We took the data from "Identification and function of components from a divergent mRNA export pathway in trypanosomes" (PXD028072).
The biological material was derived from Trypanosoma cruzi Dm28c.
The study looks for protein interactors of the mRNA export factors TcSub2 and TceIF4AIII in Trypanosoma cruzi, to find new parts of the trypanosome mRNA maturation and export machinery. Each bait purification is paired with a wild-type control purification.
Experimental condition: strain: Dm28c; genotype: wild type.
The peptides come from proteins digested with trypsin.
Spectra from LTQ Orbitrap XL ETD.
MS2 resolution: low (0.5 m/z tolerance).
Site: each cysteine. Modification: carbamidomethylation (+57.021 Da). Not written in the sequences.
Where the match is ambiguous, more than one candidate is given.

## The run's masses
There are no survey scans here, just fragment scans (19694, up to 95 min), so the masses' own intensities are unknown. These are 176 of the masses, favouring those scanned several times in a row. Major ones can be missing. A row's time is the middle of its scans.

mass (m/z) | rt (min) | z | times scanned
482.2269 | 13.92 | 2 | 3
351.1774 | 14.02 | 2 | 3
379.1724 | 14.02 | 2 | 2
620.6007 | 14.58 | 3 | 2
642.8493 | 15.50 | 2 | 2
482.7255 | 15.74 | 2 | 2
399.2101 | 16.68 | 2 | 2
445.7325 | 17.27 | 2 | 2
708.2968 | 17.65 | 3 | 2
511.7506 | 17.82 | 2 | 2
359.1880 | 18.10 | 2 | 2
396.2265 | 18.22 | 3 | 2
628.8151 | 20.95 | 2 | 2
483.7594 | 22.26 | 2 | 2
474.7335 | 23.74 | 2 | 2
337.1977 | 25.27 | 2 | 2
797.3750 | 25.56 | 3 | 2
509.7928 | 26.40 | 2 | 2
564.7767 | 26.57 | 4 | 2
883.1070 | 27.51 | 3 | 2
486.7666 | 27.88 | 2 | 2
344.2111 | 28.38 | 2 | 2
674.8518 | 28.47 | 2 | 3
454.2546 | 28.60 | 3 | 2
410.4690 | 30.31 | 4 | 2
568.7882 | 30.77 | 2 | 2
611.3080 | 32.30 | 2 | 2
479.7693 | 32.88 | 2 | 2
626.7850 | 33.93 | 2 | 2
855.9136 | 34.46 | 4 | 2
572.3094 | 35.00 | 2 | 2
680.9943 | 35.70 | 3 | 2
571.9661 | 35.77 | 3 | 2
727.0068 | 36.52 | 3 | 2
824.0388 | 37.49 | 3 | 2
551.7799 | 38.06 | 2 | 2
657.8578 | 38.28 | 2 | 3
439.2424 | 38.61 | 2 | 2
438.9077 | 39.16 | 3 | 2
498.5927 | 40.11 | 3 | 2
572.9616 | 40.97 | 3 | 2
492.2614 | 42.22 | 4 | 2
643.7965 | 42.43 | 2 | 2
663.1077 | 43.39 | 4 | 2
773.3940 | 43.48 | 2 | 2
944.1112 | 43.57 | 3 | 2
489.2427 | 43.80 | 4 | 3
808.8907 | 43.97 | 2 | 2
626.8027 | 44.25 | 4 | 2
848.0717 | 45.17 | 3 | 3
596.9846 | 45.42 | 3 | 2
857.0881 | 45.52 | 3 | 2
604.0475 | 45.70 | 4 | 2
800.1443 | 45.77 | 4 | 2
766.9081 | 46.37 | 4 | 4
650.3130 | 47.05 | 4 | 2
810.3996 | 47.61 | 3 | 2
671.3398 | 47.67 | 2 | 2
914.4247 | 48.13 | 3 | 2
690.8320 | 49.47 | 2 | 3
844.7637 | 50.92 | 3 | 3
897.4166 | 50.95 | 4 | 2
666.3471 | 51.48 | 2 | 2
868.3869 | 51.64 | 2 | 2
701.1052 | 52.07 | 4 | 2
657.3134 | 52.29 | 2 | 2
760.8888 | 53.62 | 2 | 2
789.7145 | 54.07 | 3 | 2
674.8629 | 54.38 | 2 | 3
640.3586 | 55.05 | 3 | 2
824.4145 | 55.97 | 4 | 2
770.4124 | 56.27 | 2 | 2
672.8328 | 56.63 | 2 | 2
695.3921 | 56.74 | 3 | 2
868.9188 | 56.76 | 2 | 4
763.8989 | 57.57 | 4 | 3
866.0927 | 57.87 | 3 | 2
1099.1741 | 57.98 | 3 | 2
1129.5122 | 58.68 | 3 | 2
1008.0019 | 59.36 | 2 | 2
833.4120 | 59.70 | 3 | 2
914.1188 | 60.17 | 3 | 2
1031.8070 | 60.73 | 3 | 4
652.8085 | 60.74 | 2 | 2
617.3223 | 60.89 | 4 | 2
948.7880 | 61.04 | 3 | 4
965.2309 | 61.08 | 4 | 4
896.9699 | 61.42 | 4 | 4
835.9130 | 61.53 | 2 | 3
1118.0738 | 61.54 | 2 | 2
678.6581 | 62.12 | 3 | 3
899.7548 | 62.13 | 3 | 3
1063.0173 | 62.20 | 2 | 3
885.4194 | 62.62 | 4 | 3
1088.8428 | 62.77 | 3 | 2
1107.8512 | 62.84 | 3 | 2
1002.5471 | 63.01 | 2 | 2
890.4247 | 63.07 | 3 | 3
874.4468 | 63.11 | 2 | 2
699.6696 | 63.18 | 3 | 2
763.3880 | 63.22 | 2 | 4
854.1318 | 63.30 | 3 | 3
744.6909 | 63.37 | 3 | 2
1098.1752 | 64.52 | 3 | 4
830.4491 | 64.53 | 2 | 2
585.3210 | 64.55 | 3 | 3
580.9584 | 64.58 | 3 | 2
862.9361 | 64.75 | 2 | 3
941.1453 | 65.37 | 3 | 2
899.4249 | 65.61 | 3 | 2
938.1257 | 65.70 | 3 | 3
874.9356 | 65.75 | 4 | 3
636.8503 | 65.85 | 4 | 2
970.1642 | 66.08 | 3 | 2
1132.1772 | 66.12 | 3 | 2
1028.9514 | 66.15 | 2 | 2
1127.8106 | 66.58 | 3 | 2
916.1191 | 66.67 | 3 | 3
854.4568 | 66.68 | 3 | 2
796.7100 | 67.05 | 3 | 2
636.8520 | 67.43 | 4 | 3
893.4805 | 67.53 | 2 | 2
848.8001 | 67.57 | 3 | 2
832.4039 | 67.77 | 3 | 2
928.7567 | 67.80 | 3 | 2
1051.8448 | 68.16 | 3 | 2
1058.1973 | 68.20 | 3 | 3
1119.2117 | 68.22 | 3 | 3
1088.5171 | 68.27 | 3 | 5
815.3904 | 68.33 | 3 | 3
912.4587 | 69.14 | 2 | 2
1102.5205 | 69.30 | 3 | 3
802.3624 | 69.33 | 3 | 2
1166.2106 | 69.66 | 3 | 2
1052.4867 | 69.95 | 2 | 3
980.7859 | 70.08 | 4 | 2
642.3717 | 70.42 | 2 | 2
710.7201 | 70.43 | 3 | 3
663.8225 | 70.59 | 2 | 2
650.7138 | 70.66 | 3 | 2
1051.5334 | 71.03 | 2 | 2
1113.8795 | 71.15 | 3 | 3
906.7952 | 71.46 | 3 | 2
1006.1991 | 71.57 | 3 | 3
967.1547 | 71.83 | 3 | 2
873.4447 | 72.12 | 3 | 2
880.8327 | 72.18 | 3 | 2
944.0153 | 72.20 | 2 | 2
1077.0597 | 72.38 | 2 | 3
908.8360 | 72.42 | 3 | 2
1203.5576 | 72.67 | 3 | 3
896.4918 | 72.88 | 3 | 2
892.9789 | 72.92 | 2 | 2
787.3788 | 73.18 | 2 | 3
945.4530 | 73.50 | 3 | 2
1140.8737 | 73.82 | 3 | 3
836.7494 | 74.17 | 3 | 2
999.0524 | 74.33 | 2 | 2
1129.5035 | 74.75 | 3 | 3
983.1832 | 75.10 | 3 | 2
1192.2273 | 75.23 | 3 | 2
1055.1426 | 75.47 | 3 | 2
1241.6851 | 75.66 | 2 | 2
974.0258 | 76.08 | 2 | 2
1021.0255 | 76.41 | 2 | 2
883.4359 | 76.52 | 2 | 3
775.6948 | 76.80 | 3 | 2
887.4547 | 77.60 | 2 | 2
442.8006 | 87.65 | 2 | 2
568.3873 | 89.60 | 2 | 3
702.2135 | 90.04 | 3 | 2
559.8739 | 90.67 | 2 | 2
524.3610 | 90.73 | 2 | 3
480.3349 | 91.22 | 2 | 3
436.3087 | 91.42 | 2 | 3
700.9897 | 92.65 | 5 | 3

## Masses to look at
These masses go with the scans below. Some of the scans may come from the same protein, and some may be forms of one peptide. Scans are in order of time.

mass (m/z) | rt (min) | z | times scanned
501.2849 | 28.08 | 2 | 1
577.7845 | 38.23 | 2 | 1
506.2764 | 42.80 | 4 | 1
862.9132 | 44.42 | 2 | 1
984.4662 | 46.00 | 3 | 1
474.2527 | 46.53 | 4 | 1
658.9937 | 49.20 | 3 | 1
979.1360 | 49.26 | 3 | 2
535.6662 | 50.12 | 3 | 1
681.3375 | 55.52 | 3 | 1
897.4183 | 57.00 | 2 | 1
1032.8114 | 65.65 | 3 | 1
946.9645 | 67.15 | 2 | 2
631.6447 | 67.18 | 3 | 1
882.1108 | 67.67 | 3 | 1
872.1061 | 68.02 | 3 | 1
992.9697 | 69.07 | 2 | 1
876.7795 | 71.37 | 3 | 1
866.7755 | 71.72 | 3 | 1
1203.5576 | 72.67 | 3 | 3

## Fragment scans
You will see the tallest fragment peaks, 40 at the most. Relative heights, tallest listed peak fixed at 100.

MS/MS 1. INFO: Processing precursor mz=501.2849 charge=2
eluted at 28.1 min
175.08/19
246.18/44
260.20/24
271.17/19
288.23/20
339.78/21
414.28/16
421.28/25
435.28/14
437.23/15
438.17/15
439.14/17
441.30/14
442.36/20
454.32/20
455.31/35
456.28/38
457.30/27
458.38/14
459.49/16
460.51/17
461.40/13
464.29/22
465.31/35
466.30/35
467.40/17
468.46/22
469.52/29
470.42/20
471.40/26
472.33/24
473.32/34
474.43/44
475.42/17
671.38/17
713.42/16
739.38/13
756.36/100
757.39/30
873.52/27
Identified fragments:
* 246.18 = y2
* 460.51 = y4
* 873.52 = y8
* 437.23 = y8^2
* 414.28 = b4
* 756.36 = b7
* 442.36 = y4-18
* 739.38 = b7-17
* 271.17 = a3
* 757.39 = b7 iso1
Rank 1: KGIDQVDVK [long shot, 30%]

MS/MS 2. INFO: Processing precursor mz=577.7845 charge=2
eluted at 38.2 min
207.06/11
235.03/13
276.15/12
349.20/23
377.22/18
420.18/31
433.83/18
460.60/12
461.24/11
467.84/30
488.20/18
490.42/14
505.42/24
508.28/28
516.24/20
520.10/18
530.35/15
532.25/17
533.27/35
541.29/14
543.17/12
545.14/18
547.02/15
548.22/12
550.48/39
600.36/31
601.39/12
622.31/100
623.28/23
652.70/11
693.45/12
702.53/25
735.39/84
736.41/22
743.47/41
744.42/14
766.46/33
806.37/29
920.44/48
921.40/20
Identified fragments:
* 276.15 = y2
* 377.22 = y3
* 508.28 = y4
* 622.31 = y5
* 735.39 = y6
* 806.37 = y7
* 920.44 = y8
* 235.03 = b2
* 349.20 = b3
* 420.18 = b4
* 533.27 = b5
* 516.24 = b5-17
* 207.06 = a2
* 623.28 = y5 iso1
* 736.41 = y6 iso1
* 921.40 = y8 iso1
Rank 1: YANALNMTTR [near certain, 99%]

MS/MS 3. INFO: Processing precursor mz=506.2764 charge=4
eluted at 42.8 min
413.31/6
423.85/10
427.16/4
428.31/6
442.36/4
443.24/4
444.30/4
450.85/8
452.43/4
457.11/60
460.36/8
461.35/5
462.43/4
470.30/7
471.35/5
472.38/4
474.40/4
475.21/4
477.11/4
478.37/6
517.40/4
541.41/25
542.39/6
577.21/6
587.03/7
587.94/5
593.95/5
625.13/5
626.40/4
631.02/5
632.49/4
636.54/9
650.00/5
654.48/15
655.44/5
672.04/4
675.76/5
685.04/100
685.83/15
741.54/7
Identified fragments:
* 685.04 = y11^2
* 457.11 = y11^3
* 428.31 = b4
* 541.41 = b5
* 654.48 = b6
* 636.54 = y10^2 or b6-18
* 542.39 = b5 iso1
* 655.44 = b6 iso1
Rank 1: KVTVLLPVDHVCHTEFK [near certain, 99%]

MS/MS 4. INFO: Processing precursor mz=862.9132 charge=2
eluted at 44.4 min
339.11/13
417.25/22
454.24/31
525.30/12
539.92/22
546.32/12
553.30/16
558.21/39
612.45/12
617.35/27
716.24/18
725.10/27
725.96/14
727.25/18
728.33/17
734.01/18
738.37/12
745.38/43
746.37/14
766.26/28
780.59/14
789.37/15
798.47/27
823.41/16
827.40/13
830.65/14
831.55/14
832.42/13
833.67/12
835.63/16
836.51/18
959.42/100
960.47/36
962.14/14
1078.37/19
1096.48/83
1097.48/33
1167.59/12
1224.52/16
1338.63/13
Identified fragments:
* 417.25 = y3
* 546.32 = y4
* 617.35 = y5
* 745.38 = y6
* 959.42 = y8
* 1096.48 = y9
* 1167.59 = y10
* 1224.52 = y11
* 1338.63 = y12
* 734.01 = y13^2
* 798.47 = y14^2
* 558.21 = b5
* 766.26 = b7
* 539.92 = y9-18^2
* 789.37 = y14-18^2
* 746.37 = y6 iso1
* 960.47 = y8 iso1
* 1097.48 = y9 iso1
Rank 1: (ac)-SEQNGAHTLQAELER [near certain, 99%]

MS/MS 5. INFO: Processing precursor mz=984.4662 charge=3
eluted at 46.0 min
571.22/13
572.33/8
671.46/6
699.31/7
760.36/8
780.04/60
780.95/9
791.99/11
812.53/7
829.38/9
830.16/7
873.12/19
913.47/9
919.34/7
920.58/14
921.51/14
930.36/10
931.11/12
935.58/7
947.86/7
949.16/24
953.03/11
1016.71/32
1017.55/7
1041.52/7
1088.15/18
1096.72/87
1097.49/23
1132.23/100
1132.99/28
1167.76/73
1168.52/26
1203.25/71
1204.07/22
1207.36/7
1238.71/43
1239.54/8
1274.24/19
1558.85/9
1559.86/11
Identified fragments:
* 571.22 = y5
* 699.31 = y6
* 812.53 = y7
* 913.47 = y8
* 1041.52 = y10
* 1558.85 = y15
* 780.04 = y15^2
* 829.38 = y16^2
* 873.12 = y17^2
* 930.36 = y18^2
* 1016.71 = y20^2
* 1096.72 = y21^2
* 1132.23 = y22^2
* 1167.76 = y23^2
* 1203.25 = y24^2
* 1238.71 = y25^2
* 1274.24 = y26^2
* 760.36 = b9
* 1207.36 = b13
* 671.46 = b8-18
* 920.58 = b19^2 or b10
Rank 1: GVTM(ox)AAAAACGDDSVPGYEAGATLKPVAER [near certain, 99%]

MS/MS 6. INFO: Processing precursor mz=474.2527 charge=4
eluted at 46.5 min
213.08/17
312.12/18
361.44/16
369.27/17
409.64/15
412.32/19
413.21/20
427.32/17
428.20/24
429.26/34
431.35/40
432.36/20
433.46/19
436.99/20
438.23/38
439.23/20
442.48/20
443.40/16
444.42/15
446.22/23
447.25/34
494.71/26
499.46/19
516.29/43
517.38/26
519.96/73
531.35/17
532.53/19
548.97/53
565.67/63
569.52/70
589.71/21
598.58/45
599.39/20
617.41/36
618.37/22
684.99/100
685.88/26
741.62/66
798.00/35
Identified fragments:
* 684.99 = y11^2
* 741.62 = y12^2
* 494.71 = y12^3
* 798.00 = y13^2
* 532.53 = y13^3
* 565.67 = y14^3
* 413.21 = b4
* 617.41 = b11^2
Rank 1: VTVLLPVDHVCHTEFK [likely, 80%]

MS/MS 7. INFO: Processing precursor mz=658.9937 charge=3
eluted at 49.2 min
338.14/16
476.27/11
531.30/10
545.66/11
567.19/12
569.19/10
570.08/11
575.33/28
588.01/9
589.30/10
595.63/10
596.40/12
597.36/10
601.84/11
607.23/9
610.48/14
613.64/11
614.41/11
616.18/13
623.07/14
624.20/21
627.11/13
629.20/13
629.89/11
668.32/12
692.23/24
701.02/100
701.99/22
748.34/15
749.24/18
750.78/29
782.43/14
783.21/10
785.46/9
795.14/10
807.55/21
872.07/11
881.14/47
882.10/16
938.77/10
Identified fragments:
* 338.14 = y2
* 567.19 = y4
* 668.32 = y5
* 595.63 = y10^2
* 701.02 = y12^2
* 807.55 = y14^2
* 881.14 = y15^2
* 938.77 = y16^2
* 476.27 = b4
* 575.33 = b5
* 785.46 = b7
Rank 1: VDFNVPIHNGTITNDYR [near certain, 99%]

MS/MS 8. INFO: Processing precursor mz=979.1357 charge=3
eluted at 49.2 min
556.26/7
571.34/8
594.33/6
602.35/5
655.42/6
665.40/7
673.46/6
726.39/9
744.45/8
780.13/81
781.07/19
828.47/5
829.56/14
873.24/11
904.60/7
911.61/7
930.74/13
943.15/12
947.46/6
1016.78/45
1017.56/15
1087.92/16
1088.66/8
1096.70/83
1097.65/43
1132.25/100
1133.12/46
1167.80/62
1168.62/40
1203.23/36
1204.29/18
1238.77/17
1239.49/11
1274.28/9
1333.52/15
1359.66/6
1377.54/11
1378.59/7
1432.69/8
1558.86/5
Compared with scan 5, this peptide measures about 15.99 Da lighter. Recurring here: scan 5's y18^2, y20^2, y21^2, y22^2, y23^2, y24^2, y25^2 and y26^2. Shifted by that mass: scan 5's b9 to 744.45.
Identified fragments:
* 571.34 = y5
* 1558.86 = y15
* 780.13 = y15^2
* 829.56 = y16^2
* 873.24 = y17^2
* 930.74 = y18^2
* 1016.78 = y20^2
* 1096.70 = y21^2
* 1132.25 = y22^2
* 1167.80 = y23^2
* 1203.23 = y24^2
* 1238.77 = y25^2
* 1274.28 = y26^2
* 602.35 = b7
* 673.46 = b8
* 744.45 = b9
* 904.60 = b10
* 1377.54 = b15
* 655.42 = b8-18
* 726.39 = b9-18
* 1359.66 = b15-18
* 1087.92 = y21-18^2 or y21-17^2
* 1378.59 = b15 iso1
Rank 1: GVTMAAAAACGDDSVPGYEAGATLKPVAER [very likely, 90%]

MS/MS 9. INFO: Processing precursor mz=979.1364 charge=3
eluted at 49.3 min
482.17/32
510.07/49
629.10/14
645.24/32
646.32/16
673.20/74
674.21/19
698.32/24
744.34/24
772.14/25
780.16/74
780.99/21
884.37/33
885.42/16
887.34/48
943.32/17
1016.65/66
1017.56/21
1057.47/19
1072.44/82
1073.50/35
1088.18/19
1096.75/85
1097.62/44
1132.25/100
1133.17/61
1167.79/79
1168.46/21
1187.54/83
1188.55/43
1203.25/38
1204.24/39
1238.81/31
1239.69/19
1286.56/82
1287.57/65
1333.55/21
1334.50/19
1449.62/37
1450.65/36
The same precursor as scan 8 and at about the same time. The peaks in common include that scan's b9, y15^2, y20^2, y21^2, y22^2, y23^2, y24^2 and y25^2.
Identified fragments:
* 780.16 = y15^2
* 1016.65 = y20^2
* 1096.75 = y21^2
* 1132.25 = y22^2
* 1167.79 = y23^2
* 1203.25 = y24^2
* 1238.81 = y25^2
* 673.20 = b8
* 744.34 = b9
* 943.32 = b11-18
* 674.21 = b8 iso1
Rank 1: GVTMAAAAACGDDSVPGYEAGATLKPVAER [toss-up, 60%]

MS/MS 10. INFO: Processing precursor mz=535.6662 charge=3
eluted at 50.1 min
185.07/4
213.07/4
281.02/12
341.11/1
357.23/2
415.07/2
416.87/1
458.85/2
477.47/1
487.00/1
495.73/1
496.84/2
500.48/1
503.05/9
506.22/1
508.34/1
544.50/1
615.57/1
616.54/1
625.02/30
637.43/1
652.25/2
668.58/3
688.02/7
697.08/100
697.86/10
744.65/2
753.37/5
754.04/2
Identified fragments:
* 625.02 = y13^2
* 668.58 = y14^2
* 697.08 = y15^2
* 753.37 = y16^2
* 503.05 = y16^3
* 213.07 = b2
* 357.23 = b4
* 688.02 = y15-18^2
* 185.07 = a2
Rank 1: VLGSPARPLVAIVGGAK [near certain, 99%]

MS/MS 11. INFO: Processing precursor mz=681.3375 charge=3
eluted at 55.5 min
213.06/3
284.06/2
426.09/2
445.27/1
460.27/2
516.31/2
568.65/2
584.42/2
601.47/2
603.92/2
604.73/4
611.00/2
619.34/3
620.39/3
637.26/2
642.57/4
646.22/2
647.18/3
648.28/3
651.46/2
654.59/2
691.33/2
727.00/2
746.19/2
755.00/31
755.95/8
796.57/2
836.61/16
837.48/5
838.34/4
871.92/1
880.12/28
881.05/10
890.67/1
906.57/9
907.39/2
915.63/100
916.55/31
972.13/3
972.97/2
Identified fragments:
* 619.34 = y11^2
* 755.00 = y14^2
* 836.61 = y15^2
* 880.12 = y16^2
* 915.63 = y17^2
* 972.13 = y18^2
* 213.06 = b2
* 906.57 = y17-18^2
* 516.31 = b5-18
Rank 1: VLASYGDVYISDAFGTAHR [very likely, 90%]

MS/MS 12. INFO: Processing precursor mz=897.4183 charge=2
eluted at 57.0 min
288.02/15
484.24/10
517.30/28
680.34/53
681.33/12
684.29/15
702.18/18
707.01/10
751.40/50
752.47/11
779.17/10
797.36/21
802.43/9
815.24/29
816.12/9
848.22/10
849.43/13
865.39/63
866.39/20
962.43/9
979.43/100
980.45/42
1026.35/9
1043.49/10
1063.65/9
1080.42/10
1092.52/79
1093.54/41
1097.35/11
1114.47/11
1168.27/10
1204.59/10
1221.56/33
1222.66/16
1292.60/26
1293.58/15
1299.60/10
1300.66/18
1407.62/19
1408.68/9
Identified fragments:
* 517.30 = y4
* 680.34 = y5
* 751.40 = y6
* 865.39 = y7
* 979.43 = y8
* 1092.52 = y9
* 1221.56 = y10
* 1292.60 = y11
* 1407.62 = y12
* 702.18 = b7
* 815.24 = b8
* 1043.49 = b10
* 1114.47 = b11
* 962.43 = y8-17
* 1204.59 = y10-17
* 484.24 = b5-18
* 684.29 = b7-18
* 797.36 = b8-18
* 1026.35 = b10-17
* 1097.35 = b11-17
* 681.33 = y5 iso1
* 752.47 = y6 iso1
* 816.12 = b8 iso1
* 866.39 = y7 iso1
* 980.45 = y8 iso1
* 1093.54 = y9 iso1
* 1222.66 = y10 iso1
* 1293.58 = y11 iso1
* 1408.68 = y12 iso1
Rank 1: GTDLDAELNNAYNDIR [near certain, 99%]

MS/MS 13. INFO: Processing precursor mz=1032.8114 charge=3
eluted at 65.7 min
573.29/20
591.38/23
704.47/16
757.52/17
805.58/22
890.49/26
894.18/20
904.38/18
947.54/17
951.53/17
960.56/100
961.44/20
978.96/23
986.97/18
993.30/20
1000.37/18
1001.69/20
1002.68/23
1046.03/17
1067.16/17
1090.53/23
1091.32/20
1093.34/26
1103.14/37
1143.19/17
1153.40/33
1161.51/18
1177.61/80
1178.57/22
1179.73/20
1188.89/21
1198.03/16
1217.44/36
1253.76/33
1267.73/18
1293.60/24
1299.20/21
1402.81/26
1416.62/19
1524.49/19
Identified fragments:
* 591.38 = y5
* 704.47 = y6
* 890.49 = y8
* 1090.53 = y10
* 1177.61 = y11
* 986.97 = y18^2
* 1067.16 = y19^2
* 1153.40 = y21^2
* 1217.44 = y22^2
* 904.38 = b15^2
* 960.56 = b16^2
* 1161.51 = b20^2
* 1253.76 = b22^2
* 573.29 = y5-18
* 757.52 = y7-18
* 947.54 = b8-17
* 951.53 = b16-18^2
* 1178.57 = y11 iso1
Rank 1: (pyro)-QIFEYQTACERDPANISAEDALDTVTR [near certain, 99%]

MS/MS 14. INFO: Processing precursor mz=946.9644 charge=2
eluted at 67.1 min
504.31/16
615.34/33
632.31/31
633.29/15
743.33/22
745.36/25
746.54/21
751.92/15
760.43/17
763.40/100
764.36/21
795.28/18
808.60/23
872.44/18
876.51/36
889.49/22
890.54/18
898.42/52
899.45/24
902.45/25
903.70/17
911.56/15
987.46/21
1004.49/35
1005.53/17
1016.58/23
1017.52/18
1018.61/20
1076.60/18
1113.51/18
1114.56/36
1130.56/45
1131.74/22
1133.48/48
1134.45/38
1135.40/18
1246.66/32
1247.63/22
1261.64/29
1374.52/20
Identified fragments:
* 504.31 = y4
* 632.31 = y5
* 763.40 = y6
* 876.51 = y7
* 1004.49 = y8
* 1133.48 = y9
* 1246.66 = y10
* 751.92 = y12^2
* 808.60 = y13^2
* 760.43 = b6
* 889.49 = b7
* 1017.52 = b8
* 1130.56 = b9
* 1261.64 = b10
* 745.36 = y6-18
* 987.46 = y8-17
* 743.33 = b6-17
* 872.44 = b7-17
* 1113.51 = b9-17
* 633.29 = y5 iso1
* 764.36 = y6 iso1
* 1005.53 = y8 iso1
* 1131.74 = b9 iso1
* 1134.45 = y9 iso1
* 1247.63 = y10 iso1
Rank 1: NYLQQLEQIMQENNK [near certain, 99%]

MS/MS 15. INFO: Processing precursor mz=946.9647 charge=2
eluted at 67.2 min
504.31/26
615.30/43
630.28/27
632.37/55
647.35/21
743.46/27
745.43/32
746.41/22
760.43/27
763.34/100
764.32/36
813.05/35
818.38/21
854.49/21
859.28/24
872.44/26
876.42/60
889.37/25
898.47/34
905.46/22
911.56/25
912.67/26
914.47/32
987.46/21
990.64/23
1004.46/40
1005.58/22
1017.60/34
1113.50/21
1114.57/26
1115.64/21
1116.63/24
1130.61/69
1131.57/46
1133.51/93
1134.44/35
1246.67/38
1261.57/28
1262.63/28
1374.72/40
The same precursor as scan 14 and at about the same time. Shared peaks include that scan's b10, y4, y5, y6, y7, y8, y9 and y10.
Identified fragments:
* 504.31 = y4
* 632.37 = y5
* 763.34 = y6
* 876.42 = y7
* 1004.46 = y8
* 1133.51 = y9
* 1246.67 = y10
* 1374.72 = y11
* 647.35 = b5
* 760.43 = b6
* 889.37 = b7
* 1017.60 = b8
* 1130.61 = b9
* 1261.57 = b10
* 987.46 = y8-17
* 630.28 = b5-17
* 743.46 = b6-17
* 872.44 = b7-17
* 1113.50 = b9-17
* 764.32 = y6 iso1
* 1005.58 = y8 iso1
* 1131.57 = b9 iso1
* 1134.44 = y9 iso1
* 1262.63 = b10 iso1
Rank 1: NYLQQLEQIMQENNK [near certain, 99%]

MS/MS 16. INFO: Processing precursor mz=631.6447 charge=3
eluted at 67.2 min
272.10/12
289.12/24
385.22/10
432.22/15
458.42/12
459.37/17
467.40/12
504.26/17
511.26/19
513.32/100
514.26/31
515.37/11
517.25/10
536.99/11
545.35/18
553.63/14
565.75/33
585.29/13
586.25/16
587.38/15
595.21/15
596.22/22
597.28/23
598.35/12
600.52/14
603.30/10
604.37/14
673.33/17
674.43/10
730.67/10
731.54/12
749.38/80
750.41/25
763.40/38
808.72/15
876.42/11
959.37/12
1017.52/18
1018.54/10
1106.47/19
The same neutral mass as scan 14, at another charge and at about the same time. Shared peaks include scan 14's b8, y4, y6, y7 and y13^2.
Identified fragments:
* 504.26 = y4
* 763.40 = y6
* 876.42 = y7
* 808.72 = y13^2
* 1017.52 = b8
* 565.75 = b9^2
* 1018.54 = b8 iso1
Rank 1: NYLQQLEQIMQENNK [very likely, 90%]

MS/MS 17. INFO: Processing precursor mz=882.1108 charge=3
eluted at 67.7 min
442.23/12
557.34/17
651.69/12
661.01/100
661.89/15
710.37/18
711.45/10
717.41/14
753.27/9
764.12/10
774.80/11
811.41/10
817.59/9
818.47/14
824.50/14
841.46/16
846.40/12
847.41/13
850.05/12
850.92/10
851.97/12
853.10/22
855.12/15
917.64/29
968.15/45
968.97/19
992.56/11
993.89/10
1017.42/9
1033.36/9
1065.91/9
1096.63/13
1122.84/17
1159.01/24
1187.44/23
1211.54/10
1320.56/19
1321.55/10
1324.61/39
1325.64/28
Identified fragments:
* 442.23 = y4
* 557.34 = y5
* 1320.56 = y12
* 661.01 = y12^2
* 717.41 = y13^2
* 774.80 = y14^2
* 824.50 = y15^2
* 853.10 = y16^2
* 917.64 = y17^2
* 968.15 = y18^2
* 1017.42 = y19^2
* 1122.84 = y21^2
* 710.37 = b7
* 811.41 = b8
* 1096.63 = b11
* 1211.54 = b12
* 1324.61 = b13
* 1159.01 = b22^2
* 1321.55 = y12 iso1
* 1325.64 = b13 iso1
Rank 1: AVETPLVTEGVDIPDGYM(ox)ALDIGPR [very likely, 90%]

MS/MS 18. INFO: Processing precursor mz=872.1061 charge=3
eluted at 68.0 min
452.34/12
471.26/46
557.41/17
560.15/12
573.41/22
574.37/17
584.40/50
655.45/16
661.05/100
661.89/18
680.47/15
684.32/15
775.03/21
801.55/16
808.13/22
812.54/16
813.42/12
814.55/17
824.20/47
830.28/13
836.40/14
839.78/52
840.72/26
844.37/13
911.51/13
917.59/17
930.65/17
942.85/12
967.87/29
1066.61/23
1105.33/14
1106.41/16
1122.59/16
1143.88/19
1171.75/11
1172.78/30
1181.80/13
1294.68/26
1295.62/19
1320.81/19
Identified fragments:
* 557.41 = y5
* 1320.81 = y12
* 661.05 = y12^2
* 775.03 = y14^2
* 824.20 = y15^2
* 917.59 = y17^2
* 1122.59 = y21^2
* 680.47 = b7
* 1066.61 = b11
* 1181.80 = b12
* 1294.68 = b13
* 1143.88 = b22^2
* 1295.62 = b13 iso1
Rank 1: AVEAPLVTEGVDIPDGYM(ox)ALDIGPR [very likely, 90%]

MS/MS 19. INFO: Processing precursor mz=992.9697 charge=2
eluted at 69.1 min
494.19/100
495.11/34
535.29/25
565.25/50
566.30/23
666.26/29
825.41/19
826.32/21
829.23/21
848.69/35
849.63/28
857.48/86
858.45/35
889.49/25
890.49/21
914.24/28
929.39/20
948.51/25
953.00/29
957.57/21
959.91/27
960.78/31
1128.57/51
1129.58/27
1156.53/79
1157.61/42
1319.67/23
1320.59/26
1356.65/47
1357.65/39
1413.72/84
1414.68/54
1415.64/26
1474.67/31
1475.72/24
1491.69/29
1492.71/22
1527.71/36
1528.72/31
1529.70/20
Identified fragments:
* 494.19 = y4
* 565.25 = y5
* 825.41 = y7
* 1128.57 = y10
* 1356.65 = y12
* 1413.72 = y13
* 1527.71 = y14
* 857.48 = b8
* 1491.69 = b14
* 1474.67 = b14-17
* 829.23 = a8
* 914.24 = b9 or y16^2
* 495.11 = y4 iso1
* 566.30 = y5 iso1
* 858.45 = b8 iso1
* 1129.58 = y10 iso1
* 1357.65 = y12 iso1
* 1414.68 = y13 iso1
* 1475.72 = b14-17 iso1
* 1492.71 = b14 iso1
* 1528.72 = y14 iso1
Rank 1: SAIWNGPMGVFEMAPYSK [very likely, 90%]

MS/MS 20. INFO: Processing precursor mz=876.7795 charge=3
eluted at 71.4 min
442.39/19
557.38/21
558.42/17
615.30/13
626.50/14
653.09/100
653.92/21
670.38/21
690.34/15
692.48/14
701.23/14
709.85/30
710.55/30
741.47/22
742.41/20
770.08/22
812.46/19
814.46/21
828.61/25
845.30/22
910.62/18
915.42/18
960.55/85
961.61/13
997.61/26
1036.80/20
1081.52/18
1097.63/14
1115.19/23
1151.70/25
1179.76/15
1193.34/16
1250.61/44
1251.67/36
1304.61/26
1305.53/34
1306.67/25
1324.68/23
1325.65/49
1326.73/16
Against scan 17, this peptide measures about 15.99 Da lighter. Recurring here: scan 17's b7, b13, y4 and y5. Moved by the same mass, divided by the ion's charge: scan 17's y12 to 1304.61, y12^2 to 653.09, y13^2 to 709.85, y16^2 to 845.30.
Identified fragments:
* 442.39 = y4
* 557.38 = y5
* 670.38 = y6
* 741.47 = y7
* 1304.61 = y12
* 653.09 = y12^2
* 709.85 = y13^2
* 845.30 = y16^2
* 710.55 = b7
* 997.61 = b10
* 1324.68 = b13
* 1036.80 = b20^2
* 692.48 = b7-18
Rank 1: AVETPLVTEGVDIPDGYMALDIGPR [very likely, 90%]

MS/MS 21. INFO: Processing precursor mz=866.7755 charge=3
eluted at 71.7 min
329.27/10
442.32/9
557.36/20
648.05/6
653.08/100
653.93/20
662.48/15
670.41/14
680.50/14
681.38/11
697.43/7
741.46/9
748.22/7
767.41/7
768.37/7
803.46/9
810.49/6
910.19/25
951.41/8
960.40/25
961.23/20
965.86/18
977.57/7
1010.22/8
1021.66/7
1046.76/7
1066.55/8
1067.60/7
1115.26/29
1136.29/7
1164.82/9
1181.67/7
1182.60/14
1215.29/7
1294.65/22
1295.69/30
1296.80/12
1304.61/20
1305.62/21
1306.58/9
Relative to scan 18, the neutral mass is about 15.99 Da lighter. The peaks in common include that scan's b7, b11, b12, b13 and y5. Shifted by that mass, divided by the ion's charge: that scan's y12 to 1304.61, y12^2 to 653.08.
Identified fragments:
* 329.27 = y3
* 442.32 = y4
* 557.36 = y5
* 670.41 = y6
* 741.46 = y7
* 1304.61 = y12
* 653.08 = y12^2
* 960.40 = y18^2
* 680.50 = b7
* 1066.55 = b11
* 1181.67 = b12
* 1294.65 = b13
* 648.05 = b13^2
* 1021.66 = b20^2
* 662.48 = b7-18
* 1305.62 = y12 iso1
Rank 1: AVEAPLVTEGVDIPDGYMALDIGPR [very likely, 90%]

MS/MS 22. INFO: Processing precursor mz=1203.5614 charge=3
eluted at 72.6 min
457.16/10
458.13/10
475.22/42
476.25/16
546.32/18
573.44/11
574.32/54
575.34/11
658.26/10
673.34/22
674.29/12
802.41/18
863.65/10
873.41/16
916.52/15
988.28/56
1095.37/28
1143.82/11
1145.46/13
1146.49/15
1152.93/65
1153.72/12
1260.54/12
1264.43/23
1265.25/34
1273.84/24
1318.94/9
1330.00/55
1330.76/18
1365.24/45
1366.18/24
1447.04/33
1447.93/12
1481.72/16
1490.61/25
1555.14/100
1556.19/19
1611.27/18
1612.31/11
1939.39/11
Identified fragments:
* 1145.46 = y10
* 1260.54 = y11
* 988.28 = y18^2
* 1095.37 = y20^2
* 1152.93 = y21^2
* 1330.00 = y24^2
* 1365.24 = y25^2
* 1447.04 = y26^2
* 1490.61 = y27^2
* 1555.14 = y28^2
* 1611.27 = y29^2
* 458.13 = y4-18
* 574.32 = y5-17
* 1264.43 = y23-18^2 or y23-17^2
* 575.34 = y5-17 iso1
Rank 1: MNAAIESYALQLDTINSAIESIDSENHSDDVSR [very likely, 90%]

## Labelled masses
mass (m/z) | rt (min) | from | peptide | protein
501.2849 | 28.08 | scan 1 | KGIDQVDVK (only a guess) | Phosphoglycerate kinase (A0A2V2VLY5), if the peptide is right
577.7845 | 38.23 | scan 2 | YANALNMTTR | DUF4201 domain-containing protein (V5BXZ9)
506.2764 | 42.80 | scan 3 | KVTVLLPVDHVCHTEFK | Phosphoglycerate kinase (A0A2V2VLY5)
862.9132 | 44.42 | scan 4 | (ac)-SEQNGAHTLQAELER | DUF4201 domain-containing protein (V5BXZ9)
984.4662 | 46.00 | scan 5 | GVTM(ox)AAAAACGDDSVPGYEAGATLKPVAER | Phosphoglycerate kinase (A0A2V2VLY5)
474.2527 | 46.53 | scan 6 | VTVLLPVDHVCHTEFK (uncertain) | Phosphoglycerate kinase (A0A2V2VLY5), if the peptide is right
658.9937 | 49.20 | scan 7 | VDFNVPIHNGTITNDYR | a variant or close relative of Phosphoglycerate kinase (A0A2V2VLY5)
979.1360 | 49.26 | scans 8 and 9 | GVTMAAAAACGDDSVPGYEAGATLKPVAER | Phosphoglycerate kinase (A0A2V2VLY5)
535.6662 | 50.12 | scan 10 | VLGSPARPLVAIVGGAK | Phosphoglycerate kinase (A0A2V2VLY5)
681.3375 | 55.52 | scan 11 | VLASYGDVYISDAFGTAHR | Phosphoglycerate kinase (A0A2V2VLY5)
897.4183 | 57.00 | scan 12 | GTDLDAELNNAYNDIR | DUF4201 domain-containing protein (V5BXZ9)
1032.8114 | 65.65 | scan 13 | (pyro)-QIFEYQTACERDPANISAEDALDTVTR | DUF4201 domain-containing protein (V5BXZ9)
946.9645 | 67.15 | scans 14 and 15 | NYLQQLEQIMQENNK | DUF4201 domain-containing protein (V5BXZ9)
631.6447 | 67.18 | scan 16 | NYLQQLEQIMQENNK | DUF4201 domain-containing protein (V5BXZ9)
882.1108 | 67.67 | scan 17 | AVETPLVTEGVDIPDGYM(ox)ALDIGPR | a variant or close relative of Phosphoglycerate kinase (A0A2V2VLY5)
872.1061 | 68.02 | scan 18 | AVEAPLVTEGVDIPDGYM(ox)ALDIGPR | Phosphoglycerate kinase (A0A2V2VLY5)
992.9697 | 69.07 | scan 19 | SAIWNGPMGVFEMAPYSK | Phosphoglycerate kinase (A0A2V2VLY5)
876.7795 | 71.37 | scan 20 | AVETPLVTEGVDIPDGYMALDIGPR | a variant or close relative of Phosphoglycerate kinase (A0A2V2VLY5)
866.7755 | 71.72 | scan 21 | AVEAPLVTEGVDIPDGYMALDIGPR | Phosphoglycerate kinase (A0A2V2VLY5)
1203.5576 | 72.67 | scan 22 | MNAAIESYALQLDTINSAIESIDSENHSDDVSR | DUF4201 domain-containing protein (V5BXZ9)

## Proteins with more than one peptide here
- Scans 2, 4, 12, 13, 14, 15, 16 and 22: 6 peptides of DUF4201 domain-containing protein (TCDM_00116, V5BXZ9). These scans cover residues 2-76, 181-196, 367-376 and 402-416 of its 434 residues.
- Scans 3, 5, 7, 8, 10, 11, 17, 18, 19, 20 and 21: 8 peptides of Phosphoglycerate kinase (C4B63_22g312, A0A2V2VLY5) or of its close relatives. Scans 1, 6 and 9 may belong here too.